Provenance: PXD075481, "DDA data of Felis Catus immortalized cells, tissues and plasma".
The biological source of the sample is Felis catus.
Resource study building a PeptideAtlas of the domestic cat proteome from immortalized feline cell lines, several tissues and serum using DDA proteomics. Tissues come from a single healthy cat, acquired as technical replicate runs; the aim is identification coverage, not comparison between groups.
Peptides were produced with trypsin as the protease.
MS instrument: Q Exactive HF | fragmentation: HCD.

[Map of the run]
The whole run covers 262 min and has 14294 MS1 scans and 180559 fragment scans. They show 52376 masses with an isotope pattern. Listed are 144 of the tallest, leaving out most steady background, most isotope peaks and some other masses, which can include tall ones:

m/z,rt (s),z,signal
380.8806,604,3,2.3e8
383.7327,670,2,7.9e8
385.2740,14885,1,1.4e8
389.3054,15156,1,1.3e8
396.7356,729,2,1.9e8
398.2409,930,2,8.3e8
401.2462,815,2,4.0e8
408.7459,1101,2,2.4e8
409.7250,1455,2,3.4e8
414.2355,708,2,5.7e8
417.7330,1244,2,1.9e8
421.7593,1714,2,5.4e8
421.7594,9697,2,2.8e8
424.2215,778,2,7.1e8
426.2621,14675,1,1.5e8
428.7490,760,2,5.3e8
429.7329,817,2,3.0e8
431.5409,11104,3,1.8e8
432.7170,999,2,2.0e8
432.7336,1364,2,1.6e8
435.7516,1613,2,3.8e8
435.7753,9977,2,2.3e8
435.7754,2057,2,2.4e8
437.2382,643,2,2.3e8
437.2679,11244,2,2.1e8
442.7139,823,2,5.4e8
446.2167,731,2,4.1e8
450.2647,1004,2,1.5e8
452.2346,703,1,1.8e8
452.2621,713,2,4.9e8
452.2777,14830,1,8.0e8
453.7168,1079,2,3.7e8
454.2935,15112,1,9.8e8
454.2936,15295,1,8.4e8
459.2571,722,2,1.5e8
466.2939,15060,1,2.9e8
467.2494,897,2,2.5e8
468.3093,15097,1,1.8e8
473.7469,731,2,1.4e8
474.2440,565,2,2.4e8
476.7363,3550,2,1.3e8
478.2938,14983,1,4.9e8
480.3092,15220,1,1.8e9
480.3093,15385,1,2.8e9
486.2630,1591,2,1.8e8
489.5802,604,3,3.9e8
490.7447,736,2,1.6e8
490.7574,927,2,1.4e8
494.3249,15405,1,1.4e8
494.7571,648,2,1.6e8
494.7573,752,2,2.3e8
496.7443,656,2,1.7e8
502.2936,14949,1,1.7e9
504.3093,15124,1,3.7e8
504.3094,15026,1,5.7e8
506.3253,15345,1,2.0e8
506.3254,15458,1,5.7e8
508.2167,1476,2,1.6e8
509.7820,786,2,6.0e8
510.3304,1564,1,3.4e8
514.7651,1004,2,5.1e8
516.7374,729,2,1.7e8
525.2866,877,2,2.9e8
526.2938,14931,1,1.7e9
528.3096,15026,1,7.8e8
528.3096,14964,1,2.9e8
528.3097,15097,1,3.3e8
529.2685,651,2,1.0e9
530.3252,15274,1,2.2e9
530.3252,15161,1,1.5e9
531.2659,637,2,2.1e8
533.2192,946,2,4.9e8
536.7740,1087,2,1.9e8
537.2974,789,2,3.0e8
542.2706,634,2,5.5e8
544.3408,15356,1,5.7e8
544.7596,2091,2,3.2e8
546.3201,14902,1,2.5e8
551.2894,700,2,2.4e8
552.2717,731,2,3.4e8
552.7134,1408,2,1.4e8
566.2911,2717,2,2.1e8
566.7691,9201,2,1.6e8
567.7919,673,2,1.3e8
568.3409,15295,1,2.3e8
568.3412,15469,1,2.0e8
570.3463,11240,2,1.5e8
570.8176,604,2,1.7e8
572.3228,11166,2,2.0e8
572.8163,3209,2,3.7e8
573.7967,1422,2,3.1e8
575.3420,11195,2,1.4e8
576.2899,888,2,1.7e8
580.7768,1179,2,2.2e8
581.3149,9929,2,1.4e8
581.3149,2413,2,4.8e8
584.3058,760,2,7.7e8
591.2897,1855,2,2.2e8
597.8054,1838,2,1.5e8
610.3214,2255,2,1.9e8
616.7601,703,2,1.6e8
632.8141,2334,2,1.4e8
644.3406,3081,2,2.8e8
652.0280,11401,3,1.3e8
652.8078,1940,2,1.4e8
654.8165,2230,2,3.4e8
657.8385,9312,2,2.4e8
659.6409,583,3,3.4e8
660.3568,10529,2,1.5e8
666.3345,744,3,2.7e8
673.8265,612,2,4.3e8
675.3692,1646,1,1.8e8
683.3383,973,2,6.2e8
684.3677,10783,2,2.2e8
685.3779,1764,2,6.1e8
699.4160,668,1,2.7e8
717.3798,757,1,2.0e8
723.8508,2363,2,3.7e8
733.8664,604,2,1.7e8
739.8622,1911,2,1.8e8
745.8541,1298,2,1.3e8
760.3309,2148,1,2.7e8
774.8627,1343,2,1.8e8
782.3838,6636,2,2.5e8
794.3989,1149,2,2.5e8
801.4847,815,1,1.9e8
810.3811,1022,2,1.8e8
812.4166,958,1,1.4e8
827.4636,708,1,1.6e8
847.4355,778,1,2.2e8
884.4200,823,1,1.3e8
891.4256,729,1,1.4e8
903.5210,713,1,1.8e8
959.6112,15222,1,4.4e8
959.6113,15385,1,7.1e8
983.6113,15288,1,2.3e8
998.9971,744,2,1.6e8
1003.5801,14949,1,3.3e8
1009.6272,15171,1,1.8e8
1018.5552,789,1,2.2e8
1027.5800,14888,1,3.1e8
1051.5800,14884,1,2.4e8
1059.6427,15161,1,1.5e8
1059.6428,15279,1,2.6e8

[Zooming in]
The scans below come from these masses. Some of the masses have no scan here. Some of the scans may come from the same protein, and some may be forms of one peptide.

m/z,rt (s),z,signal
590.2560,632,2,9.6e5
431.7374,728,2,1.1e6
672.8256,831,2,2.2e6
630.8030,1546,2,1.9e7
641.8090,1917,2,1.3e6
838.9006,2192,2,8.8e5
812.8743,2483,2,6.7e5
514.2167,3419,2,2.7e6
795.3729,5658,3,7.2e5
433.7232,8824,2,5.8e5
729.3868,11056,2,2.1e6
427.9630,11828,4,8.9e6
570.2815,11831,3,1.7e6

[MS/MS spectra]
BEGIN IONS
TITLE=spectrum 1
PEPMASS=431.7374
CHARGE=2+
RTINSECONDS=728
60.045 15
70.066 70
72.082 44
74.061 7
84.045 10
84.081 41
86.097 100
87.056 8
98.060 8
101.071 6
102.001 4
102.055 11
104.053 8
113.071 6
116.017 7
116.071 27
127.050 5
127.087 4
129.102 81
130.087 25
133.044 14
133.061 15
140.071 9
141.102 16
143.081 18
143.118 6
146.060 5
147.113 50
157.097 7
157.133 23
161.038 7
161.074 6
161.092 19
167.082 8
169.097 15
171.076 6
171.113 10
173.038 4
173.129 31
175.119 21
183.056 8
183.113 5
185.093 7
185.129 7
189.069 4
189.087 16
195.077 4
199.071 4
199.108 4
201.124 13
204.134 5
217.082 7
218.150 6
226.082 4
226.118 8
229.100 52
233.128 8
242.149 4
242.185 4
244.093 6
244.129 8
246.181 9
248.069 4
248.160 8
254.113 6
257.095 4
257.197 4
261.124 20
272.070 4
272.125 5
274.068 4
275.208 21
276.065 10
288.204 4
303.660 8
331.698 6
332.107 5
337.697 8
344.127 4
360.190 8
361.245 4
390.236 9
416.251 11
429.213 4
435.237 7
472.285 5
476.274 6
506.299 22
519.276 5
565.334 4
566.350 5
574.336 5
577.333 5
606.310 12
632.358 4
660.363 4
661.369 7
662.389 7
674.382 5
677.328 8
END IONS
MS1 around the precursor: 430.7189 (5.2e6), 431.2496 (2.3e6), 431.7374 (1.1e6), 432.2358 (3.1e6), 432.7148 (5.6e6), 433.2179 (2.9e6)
Peaks accounted for:
- 147.11: y1 +K
- 246.18: y2 +V
- 506.30: y4 +PY
- 577.33: y5 +A
- 674.38: y6 +P
- 337.70: y6++
- 189.09: b2 +ST
- 129.10: y1-H2O
- 130.09: y1-NH3
- 171.08: b2-H2O
- 60.05: a1
- 161.09: a2
- 360.19: int. PYV
- 429.21: int. PAPY
- 70.07: imm P
- 72.08: imm V
- 74.06: imm T
- 84.08: imm K-NH3
ID: STPAPYVK, firm

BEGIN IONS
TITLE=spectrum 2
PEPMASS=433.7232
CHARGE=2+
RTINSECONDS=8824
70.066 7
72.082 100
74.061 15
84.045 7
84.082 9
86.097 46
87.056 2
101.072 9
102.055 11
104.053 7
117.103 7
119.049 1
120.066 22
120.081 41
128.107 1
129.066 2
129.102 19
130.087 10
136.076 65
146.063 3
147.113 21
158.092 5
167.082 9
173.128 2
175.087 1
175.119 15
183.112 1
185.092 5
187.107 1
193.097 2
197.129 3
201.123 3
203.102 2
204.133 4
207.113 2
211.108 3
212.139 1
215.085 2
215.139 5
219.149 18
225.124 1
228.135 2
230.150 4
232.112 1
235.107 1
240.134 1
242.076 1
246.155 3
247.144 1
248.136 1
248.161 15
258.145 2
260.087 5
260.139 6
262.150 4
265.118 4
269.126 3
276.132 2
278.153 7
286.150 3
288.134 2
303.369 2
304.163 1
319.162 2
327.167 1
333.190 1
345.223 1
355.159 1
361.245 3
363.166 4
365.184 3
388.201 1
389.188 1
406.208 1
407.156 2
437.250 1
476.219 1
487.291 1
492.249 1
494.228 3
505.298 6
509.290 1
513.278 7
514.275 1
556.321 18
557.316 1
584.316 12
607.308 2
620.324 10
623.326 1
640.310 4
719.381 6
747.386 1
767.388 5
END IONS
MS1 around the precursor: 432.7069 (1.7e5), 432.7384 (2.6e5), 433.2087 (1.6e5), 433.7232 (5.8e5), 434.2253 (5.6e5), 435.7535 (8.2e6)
Peaks accounted for: nothing assigned
ID: none found

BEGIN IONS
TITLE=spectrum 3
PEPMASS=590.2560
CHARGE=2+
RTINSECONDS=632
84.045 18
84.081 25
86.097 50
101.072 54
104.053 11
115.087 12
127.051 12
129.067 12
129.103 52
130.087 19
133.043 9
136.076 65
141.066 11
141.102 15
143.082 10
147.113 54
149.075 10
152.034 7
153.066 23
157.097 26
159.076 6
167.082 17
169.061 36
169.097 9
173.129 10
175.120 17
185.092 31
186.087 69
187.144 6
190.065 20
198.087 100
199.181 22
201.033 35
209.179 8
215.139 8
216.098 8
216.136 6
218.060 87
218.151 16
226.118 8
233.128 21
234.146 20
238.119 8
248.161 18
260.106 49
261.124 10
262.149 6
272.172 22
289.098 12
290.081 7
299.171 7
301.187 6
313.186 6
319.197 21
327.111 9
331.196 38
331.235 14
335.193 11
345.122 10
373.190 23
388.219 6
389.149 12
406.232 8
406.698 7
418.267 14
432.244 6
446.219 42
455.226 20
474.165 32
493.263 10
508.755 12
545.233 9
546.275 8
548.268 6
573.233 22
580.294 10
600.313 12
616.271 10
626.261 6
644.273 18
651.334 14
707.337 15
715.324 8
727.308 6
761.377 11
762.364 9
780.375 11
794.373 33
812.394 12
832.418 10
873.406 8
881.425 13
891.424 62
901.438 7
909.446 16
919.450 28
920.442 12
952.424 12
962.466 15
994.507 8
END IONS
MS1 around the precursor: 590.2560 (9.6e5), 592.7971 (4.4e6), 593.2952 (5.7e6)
Peaks accounted for:
- 147.11: y1 +K
- 248.16: y2 +T
- 319.20: y3 +A
- 418.27: y4 +V
- 707.34: y6 +C[Carbamidomethyl]E
- 794.37: y7 +S
- 891.42: y8 +P
- 446.22: y8++
- 962.47: y9 +A
- 218.06: b2 +GC[Carbamidomethyl]
- 289.10: b3 +A
- 129.10: y1-H2O
- 130.09: y1-NH3
- 301.19: y3-H2O
- 873.41: y8-H2O
- 190.07: a2
- 327.11: int. PSC[Carbamidomethyl]-H2O
- 345.12: int. PSC[Carbamidomethyl]
- 389.15: int. C[Carbamidomethyl]EV
- 474.17: int. PSC[Carbamidomethyl]E
- 573.23: int. PSC[Carbamidomethyl]EV
- 644.27: int. PSC[Carbamidomethyl]EVA
- 84.05: imm E-H2O
- 84.08: imm K-NH3
- 133.04: imm C(cam)
ID: GC[Carbamidomethyl]APSC[Carbamidomethyl]EVATK, firm

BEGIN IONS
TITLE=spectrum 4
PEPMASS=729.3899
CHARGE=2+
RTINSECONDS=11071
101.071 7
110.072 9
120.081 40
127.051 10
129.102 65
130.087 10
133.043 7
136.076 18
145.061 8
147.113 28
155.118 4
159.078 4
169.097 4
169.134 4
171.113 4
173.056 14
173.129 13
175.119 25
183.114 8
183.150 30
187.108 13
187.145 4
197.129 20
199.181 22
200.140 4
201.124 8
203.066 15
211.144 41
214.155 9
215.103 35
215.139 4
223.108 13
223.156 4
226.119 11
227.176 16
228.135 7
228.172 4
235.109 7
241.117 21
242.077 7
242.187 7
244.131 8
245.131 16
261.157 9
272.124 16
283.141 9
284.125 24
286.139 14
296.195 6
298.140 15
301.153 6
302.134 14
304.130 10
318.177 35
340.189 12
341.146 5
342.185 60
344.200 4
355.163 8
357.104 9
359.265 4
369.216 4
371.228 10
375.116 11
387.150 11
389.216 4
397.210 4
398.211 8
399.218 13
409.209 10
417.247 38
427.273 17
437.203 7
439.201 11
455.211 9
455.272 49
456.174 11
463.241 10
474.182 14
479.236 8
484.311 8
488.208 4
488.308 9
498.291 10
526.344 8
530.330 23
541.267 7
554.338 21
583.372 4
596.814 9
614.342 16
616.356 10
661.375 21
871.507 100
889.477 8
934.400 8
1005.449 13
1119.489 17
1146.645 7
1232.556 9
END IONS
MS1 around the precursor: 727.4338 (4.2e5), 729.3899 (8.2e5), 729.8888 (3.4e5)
Peaks accounted for:
- 147.11: y1 +K
- 261.16: y2 +N
- 318.18: y3 +G
- 417.25: y4 +V
- 530.33: y5 +L
- 661.38: y6 +M
- 871.51: y8 +PI
- 173.06: b2 +GD
- 272.12: b3 +V
- 387.15: b4 +D
- 474.18: b5 +S
- 129.10: y1-H2O
- 130.09: y1-NH3
- 301.15: y3-NH3
- 456.17: b5-H2O
- 145.06: a2
- 244.13: a3
- 284.13: int. VDS-H2O
- 302.13: int. VDS
- 342.19: int. PIM
- 344.20: int. MLV
- 455.27: int. IPIM
- 554.34: int. PIMLV
ID: GDVDSIPIMLVGNK, firm

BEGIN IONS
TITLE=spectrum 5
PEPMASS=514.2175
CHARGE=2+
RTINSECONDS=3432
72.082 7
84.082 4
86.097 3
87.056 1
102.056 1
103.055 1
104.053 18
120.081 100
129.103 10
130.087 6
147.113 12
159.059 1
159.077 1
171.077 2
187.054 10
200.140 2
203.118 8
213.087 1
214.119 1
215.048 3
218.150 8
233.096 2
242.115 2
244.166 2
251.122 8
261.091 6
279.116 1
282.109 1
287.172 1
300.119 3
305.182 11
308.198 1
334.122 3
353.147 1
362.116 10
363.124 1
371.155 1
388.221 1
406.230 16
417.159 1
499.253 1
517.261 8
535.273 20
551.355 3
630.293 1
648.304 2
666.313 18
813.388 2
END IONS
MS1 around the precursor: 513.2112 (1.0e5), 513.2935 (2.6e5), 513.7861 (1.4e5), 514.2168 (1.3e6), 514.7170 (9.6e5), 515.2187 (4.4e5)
Peaks accounted for:
- 147.11: y1 +K
- 218.15: y2 +A
- 305.18: y3 +S
- 406.23: y4 +T
- 535.27: y5 +E
- 666.31: y6 +M
- 813.39: y7 +F
- 215.05: b2 +C[Pyro-carbamidomethyl]A
- 362.12: b3 +F
- 129.10: y1-H2O
- 130.09: y1-NH3
- 200.14: y2-H2O
- 287.17: y3-H2O
- 388.22: y4-H2O
- 517.26: y5-H2O
- 648.30: y6-H2O
- 187.05: a2
- 334.12: a3
- 159.08: int. SA
- 233.10: int. ME-CO
- 251.12: int. FM-CO
- 261.09: int. ME
- 279.12: int. FM
- 84.08: imm K-NH3
- 102.06: imm E
- 104.05: imm M
- 120.08: imm F
ID: C[Pyro-carbamidomethyl]AFMETSAK, fair

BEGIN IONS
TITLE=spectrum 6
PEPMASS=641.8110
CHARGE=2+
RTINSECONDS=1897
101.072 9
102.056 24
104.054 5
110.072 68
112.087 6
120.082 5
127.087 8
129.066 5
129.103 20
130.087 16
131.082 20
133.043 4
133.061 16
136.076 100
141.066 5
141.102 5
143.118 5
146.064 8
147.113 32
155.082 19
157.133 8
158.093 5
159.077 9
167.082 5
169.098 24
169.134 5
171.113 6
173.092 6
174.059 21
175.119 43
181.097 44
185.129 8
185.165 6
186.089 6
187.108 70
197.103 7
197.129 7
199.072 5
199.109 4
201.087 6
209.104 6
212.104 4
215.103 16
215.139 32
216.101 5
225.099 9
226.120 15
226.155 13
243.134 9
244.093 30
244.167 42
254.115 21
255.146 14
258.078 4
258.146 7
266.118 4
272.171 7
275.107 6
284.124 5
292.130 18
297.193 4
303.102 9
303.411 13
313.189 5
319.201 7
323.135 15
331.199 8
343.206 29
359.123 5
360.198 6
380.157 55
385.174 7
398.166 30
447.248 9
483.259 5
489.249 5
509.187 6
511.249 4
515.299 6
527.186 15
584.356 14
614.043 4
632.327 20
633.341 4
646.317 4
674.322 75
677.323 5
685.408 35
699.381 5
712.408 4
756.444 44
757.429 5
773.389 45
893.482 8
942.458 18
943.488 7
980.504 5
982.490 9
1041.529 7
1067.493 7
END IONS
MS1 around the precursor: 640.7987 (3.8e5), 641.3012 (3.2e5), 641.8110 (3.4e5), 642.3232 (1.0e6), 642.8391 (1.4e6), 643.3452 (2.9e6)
Peaks accounted for:
- 175.12: y1 +R
- 272.17: y2 +P
- 515.30: y5 +AAT
- 685.41: y7 +GL
- 343.21: y7++
- 756.44: y8 +A
- 893.48: y9 +H
- 447.25: y9++
- 174.06: b1 +[Acetyl]-M
- 303.10: b2 +E
- 527.19: b4 +SH
- 158.09: y1-NH3
- 255.15: y2-NH3
- 509.19: b4-H2O
- 146.06: a1
- 275.11: a2
- 313.19: int. AGLA
- 102.06: imm E
- 104.05: imm M
- 110.07: imm H
- 112.09: imm R-NH3
ID: [Acetyl]-MESHAGLAATPR, firm

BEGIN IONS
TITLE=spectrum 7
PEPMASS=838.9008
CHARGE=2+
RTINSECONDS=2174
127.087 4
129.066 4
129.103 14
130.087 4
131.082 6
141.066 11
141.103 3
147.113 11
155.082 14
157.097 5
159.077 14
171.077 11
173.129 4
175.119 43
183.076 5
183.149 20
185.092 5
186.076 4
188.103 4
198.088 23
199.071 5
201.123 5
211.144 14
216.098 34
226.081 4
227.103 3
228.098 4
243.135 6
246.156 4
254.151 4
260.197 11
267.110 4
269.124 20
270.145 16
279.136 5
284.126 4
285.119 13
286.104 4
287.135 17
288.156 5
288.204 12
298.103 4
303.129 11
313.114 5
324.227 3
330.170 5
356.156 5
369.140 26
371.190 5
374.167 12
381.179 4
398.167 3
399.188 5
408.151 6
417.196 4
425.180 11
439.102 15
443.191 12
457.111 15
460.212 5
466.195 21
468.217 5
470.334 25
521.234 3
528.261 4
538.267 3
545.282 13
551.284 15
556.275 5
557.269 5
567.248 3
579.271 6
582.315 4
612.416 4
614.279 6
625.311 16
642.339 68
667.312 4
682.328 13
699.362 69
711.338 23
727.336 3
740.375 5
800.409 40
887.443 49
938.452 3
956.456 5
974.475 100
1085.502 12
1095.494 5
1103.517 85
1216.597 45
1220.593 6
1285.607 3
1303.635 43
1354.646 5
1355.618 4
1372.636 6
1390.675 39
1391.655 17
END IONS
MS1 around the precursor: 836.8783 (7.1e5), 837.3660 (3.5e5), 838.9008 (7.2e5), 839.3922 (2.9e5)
Peaks accounted for:
- 175.12: y1 +R
- 288.20: y2 +I
- 545.28: y4 +PC[Carbamidomethyl]
- 642.34: y5 +P
- 699.36: y6 +G
- 800.41: y7 +T
- 887.44: y8 +S
- 974.48: y9 +S
- 1103.52: y10 +E
- 1216.60: y11 +L
- 1303.64: y12 +S
- 1390.68: y13 +S
- 159.08: b2 +AS
- 287.14: b3 +Q
- 374.17: b4 +S
- 528.26: y4-NH3
- 625.31: y5-NH3
- 682.33: y6-NH3
- 956.46: y9-H2O
- 1085.50: y10-H2O
- 141.07: b2-H2O
- 269.12: b3-H2O
- 356.16: b4-H2O
- 443.19: b5-H2O
- 556.28: b6-H2O
- 131.08: a2
- 127.09: int. GP-CO
- 155.08: int. GP
- 173.13: int. SL-CO
- 188.10: int. SQ-CO
- 198.09: int. SQ-H2O
- 201.12: int. SL
- 216.10: int. SQ
- 243.14: int. LE
- 270.15: int. SSL-H2O
- 285.12: int. SQS-H2O
- 288.16: int. SSL
- 303.13: int. SQS
- 417.20: int. SSLE
ID: ASQSSLESSTGPPC[Carbamidomethyl]IR, firm

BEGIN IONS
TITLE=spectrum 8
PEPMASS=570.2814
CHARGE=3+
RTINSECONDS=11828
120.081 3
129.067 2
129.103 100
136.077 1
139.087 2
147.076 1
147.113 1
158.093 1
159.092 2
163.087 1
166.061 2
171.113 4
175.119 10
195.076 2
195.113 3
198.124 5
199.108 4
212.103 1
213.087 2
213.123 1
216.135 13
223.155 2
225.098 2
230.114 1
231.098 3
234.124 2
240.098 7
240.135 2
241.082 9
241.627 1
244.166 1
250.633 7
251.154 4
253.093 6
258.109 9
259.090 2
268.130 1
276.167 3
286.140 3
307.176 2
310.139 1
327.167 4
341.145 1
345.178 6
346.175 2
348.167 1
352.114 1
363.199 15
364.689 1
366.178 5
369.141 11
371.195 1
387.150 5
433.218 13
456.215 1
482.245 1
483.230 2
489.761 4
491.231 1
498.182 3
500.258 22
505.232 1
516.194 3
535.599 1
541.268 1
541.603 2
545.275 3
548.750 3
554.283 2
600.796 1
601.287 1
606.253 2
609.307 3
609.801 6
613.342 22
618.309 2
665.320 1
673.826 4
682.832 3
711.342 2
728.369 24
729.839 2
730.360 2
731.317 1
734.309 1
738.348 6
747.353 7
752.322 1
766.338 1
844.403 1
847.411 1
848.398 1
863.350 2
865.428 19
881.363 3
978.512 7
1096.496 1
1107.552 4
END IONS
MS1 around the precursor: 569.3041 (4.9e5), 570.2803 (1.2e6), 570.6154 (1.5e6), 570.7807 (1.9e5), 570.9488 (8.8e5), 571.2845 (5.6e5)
Peaks accounted for:
- 175.12: y1 +R
- 276.17: y2 +T
- 363.20: y3 +S
- 500.26: y4 +H
- 250.63: y4++
- 613.34: y5 +I
- 307.18: y5++
- 728.37: y6 +D
- 364.69: y6++
- 865.43: y7 +H
- 433.22: y7++
- 978.51: y8 +L
- 489.76: y8++
- 1107.55: y9 +E
- 554.28: y9++
- 618.31: y10++ +Q
- 682.83: y11++ +E
- 747.35: y12++ +E
- 541.27: y13+++ +K
- 216.14: b2 +SK
- 345.18: b3 +E
- 731.32: b6 +EQE
- 844.40: b7 +L
- 491.23: b8++ +H
- 1096.50: b9 +D
- 548.75: b9++
- 673.83: b11++ +IH
- 158.09: y1-NH3
- 346.18: y3-NH3
- 482.25: y4-H2O
- 483.23: y4-NH3
- 241.63: y4-H2O++
- 711.34: y6-NH3
- 847.41: y7-H2O
- 848.40: y7-NH3
- 545.28: y9-H2O++
- 609.31: y10-H2O++
- 609.80: y10-NH3++
- 738.35: y12-H2O++
- 198.12: b2-H2O
- 199.11: b2-NH3
- 327.17: b3-H2O
- 225.10: int. HS
- 230.11: int. EQ-CO
- 240.10: int. EQ-H2O
- 253.09: int. HD
- 258.11: int. EQ
- 366.18: int. LHD
- 369.14: int. EEQ-H2O
- 371.20: int. QEL
- 387.15: int. EEQ
- 516.19: int. EEQE
- 541.60: y13+++ isotope
ID: SKEEQELHDIHSTR, firm

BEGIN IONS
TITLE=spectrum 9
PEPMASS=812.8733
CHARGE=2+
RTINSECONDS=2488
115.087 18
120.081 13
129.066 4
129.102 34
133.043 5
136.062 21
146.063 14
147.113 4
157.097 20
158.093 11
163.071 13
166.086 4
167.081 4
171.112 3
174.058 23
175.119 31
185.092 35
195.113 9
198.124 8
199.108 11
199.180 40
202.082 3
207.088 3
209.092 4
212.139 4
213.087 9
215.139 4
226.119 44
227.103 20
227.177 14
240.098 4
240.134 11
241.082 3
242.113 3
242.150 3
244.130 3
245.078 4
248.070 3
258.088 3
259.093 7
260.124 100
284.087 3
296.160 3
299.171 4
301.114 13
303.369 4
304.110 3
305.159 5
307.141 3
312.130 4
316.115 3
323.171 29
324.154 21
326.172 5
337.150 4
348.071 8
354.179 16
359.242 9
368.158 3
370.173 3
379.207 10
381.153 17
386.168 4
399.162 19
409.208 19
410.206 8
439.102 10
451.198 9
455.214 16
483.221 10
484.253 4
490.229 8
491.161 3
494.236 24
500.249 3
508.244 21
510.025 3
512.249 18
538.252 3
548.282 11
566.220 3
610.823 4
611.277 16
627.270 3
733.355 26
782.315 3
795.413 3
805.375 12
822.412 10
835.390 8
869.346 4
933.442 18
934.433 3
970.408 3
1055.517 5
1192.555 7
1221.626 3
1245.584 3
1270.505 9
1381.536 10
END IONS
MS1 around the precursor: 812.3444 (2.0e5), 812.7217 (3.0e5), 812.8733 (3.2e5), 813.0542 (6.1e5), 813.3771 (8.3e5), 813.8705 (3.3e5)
Peaks accounted for:
- 166.09: y1 +F
- 409.21: y3 +KD
- 538.25: y4 +E
- 782.32: y6 +DE
- 869.35: y7 +S
- 970.41: y8 +T
- 1270.51: y11 +GDQ
- 227.18: b2 +IL
- 1381.54: y12-NH3
- 199.18: a2
- 120.08: imm F
ID: ILQGDQTSDEEKDF, good

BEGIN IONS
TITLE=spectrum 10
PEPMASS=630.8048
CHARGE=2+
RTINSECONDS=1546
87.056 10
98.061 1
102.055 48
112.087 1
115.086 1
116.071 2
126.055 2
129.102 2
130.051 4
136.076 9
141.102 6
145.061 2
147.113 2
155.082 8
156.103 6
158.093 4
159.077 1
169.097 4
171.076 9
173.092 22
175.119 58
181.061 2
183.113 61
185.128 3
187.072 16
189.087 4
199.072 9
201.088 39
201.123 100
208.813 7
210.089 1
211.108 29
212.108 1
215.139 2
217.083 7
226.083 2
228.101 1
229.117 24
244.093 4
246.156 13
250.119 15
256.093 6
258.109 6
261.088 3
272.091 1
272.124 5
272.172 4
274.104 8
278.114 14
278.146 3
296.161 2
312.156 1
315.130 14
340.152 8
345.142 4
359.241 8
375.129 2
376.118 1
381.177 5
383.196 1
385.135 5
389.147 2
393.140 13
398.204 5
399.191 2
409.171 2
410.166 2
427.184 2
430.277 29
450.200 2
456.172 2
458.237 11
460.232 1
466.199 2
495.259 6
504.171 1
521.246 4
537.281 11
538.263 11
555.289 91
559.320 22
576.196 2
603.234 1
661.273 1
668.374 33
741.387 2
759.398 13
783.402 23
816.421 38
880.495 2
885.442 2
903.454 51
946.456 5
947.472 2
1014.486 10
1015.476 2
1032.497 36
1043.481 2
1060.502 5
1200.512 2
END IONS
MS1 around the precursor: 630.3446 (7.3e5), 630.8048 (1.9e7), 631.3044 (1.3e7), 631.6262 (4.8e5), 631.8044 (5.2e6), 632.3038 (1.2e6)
Peaks accounted for:
- 175.12: y1 +R
- 246.16: y2 +A
- 359.24: y3 +L
- 430.28: y4 +A
- 559.32: y5 +E
- 759.40: y7 +EA
- 816.42: y8 +G
- 903.45: y9 +S
- 1032.50: y10 +E
- 229.12: b2 +EV
- 158.09: y1-NH3
- 741.39: y7-H2O
- 885.44: y9-H2O
- 1014.49: y10-H2O
- 211.11: b2-H2O
- 340.15: b3-H2O
- 427.18: b4-H2O
- 102.06: a1
- 201.12: a2
- 145.06: int. SG
- 159.08: int. GE-CO
- 173.09: int. EA-CO
- 185.13: int. AL
- 187.07: int. GE
- 189.09: int. ES-CO
- 199.07: int. ES-H2O
- 201.09: int. EA
- 217.08: int. ES
- 256.09: int. ESG-H2O
- 258.11: int. GEA
- 272.12: int. AEA
- 274.10: int. ESG
- 345.14: int. SGEA
- 112.09: imm R-NH3
ID: EVESGEAEALAR, firm

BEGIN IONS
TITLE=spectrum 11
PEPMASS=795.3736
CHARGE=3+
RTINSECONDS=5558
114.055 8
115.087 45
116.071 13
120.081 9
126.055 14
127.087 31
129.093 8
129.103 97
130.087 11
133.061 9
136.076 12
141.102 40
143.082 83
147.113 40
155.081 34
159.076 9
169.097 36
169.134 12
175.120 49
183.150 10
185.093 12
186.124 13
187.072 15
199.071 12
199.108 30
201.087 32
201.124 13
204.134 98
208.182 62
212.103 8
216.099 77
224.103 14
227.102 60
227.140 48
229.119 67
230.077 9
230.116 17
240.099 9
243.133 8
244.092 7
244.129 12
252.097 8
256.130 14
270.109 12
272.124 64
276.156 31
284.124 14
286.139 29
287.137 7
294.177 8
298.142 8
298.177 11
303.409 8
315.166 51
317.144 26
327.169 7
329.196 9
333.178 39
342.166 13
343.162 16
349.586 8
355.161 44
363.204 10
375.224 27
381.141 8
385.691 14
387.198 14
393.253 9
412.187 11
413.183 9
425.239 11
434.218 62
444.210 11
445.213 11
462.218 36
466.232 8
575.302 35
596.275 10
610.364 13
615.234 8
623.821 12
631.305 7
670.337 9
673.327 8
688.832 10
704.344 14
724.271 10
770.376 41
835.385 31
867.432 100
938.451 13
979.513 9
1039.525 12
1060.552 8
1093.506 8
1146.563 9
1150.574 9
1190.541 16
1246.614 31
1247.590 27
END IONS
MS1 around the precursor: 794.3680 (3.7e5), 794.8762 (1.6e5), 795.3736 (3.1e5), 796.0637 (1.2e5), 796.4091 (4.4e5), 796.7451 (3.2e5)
Peaks accounted for:
- 175.12: y1 +R
- 387.20: y3 +PD
- 673.33: y6 +SAQ
- 770.38: y7 +P
- 385.69: y7++
- 867.43: y8 +P
- 434.22: y8++
- 938.45: y9 +A
- 1039.53: y10 +T
- 835.39: y17++
- 216.10: b2 +SQ
- 317.14: b3 +T
- 199.07: b2-NH3
ID: SQTPLSTAAASSQDTAPPSAQPDR, good

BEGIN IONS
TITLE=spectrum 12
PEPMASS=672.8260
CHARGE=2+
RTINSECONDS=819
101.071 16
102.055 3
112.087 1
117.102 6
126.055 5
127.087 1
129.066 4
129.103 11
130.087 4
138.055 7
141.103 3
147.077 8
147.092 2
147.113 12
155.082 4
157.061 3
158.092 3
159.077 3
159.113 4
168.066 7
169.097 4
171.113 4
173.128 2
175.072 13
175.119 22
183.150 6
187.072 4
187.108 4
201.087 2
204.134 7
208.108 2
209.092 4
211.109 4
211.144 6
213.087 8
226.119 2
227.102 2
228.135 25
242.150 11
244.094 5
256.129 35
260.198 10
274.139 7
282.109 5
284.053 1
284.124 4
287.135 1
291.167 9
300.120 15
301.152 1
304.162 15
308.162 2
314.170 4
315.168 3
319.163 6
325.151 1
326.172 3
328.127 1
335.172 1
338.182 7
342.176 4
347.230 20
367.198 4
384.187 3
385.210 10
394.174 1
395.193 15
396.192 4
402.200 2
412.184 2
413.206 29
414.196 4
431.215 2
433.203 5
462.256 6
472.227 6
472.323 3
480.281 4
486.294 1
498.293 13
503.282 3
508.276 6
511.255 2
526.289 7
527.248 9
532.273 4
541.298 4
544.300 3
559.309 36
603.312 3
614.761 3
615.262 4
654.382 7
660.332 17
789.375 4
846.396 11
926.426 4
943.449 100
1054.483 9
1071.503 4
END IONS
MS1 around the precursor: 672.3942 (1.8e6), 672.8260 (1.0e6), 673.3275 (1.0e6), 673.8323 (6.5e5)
Peaks accounted for:
- 175.12: y1 +R
- 304.16: y2 +E
- 433.20: y3 +E
- 532.27: y4 +V
- 603.31: y5 +A
- 660.33: y6 +G
- 789.38: y7 +E
- 395.19: y7++
- 846.40: y8 +G
- 943.45: y9 +P
- 472.23: y9++
- 1071.50: y10 +Q
- 175.07: b2 +SS
- 274.14: b3 +V
- 402.20: b4 +Q
- 158.09: y1-NH3
- 287.14: y2-NH3
- 926.43: y9-NH3
- 1054.48: y10-NH3
- 527.25: y10-H2O++
- 157.06: b2-H2O
- 256.13: b3-H2O
- 384.19: b4-H2O
- 147.08: a2
- 228.14: int. GAV
- 244.09: int. GEG
- 284.12: int. PGE
- 315.17: int. SVQ
- 412.18: int. QPGE
- 511.26: int. PGEGAV
- 101.07: imm Q
- 102.06: imm E
- 112.09: imm R-NH3
ID: SSVQPGEGAVEER, firm

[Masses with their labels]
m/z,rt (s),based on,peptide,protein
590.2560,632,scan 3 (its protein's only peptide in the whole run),GC[Carbamidomethyl]APSC[Carbamidomethyl]EVATK,UPAR/Ly6 domain-containing protein (A0ABI7VXQ9) (rests on one peptide)
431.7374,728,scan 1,STPAPYVK,RIMS1
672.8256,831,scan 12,SSVQPGEGAVEER,RIMS1
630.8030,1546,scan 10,EVESGEAEALAR,DIRAS2
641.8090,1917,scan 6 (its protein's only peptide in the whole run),[Acetyl]-MESHAGLAATPR,Transmembrane ascorbate-dependent reductase CYB561 (A0ABI7Z4K0) (rests on one peptide)
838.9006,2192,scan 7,ASQSSLESSTGPPC[Carbamidomethyl]IR,RIMS1
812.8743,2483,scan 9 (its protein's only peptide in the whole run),ILQGDQTSDEEKDF,SLIRP (rests on one peptide)
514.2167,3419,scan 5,C[Pyro-carbamidomethyl]AFMETSAK (uncertain),"DIRAS2, if the peptide is right"
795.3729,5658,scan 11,SQTPLSTAAASSQDTAPPSAQPDR,RIMS1
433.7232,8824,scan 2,no label,-
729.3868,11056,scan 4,GDVDSIPIMLVGNK,DIRAS2
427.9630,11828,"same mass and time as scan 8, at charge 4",SKEEQELHDIHSTR,GPM6A
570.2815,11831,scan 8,SKEEQELHDIHSTR,GPM6A

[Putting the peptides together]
- Scans 1, 7, 11 and 12: 4 peptides of Regulating synaptic membrane exocytosis 1 (RIMS1, A0ABI7Y098). These scans cover residues 218-241, 296-308, 1571-1578 and 1676-1691 of its 1692 residues.
- Scans 4 and 10: 2 peptides of DIRAS family GTPase 2 (DIRAS2, A0ABI7WW74). These scans cover residues 109-122 and 130-141 of its 199 residues. Scan 5 may belong here too.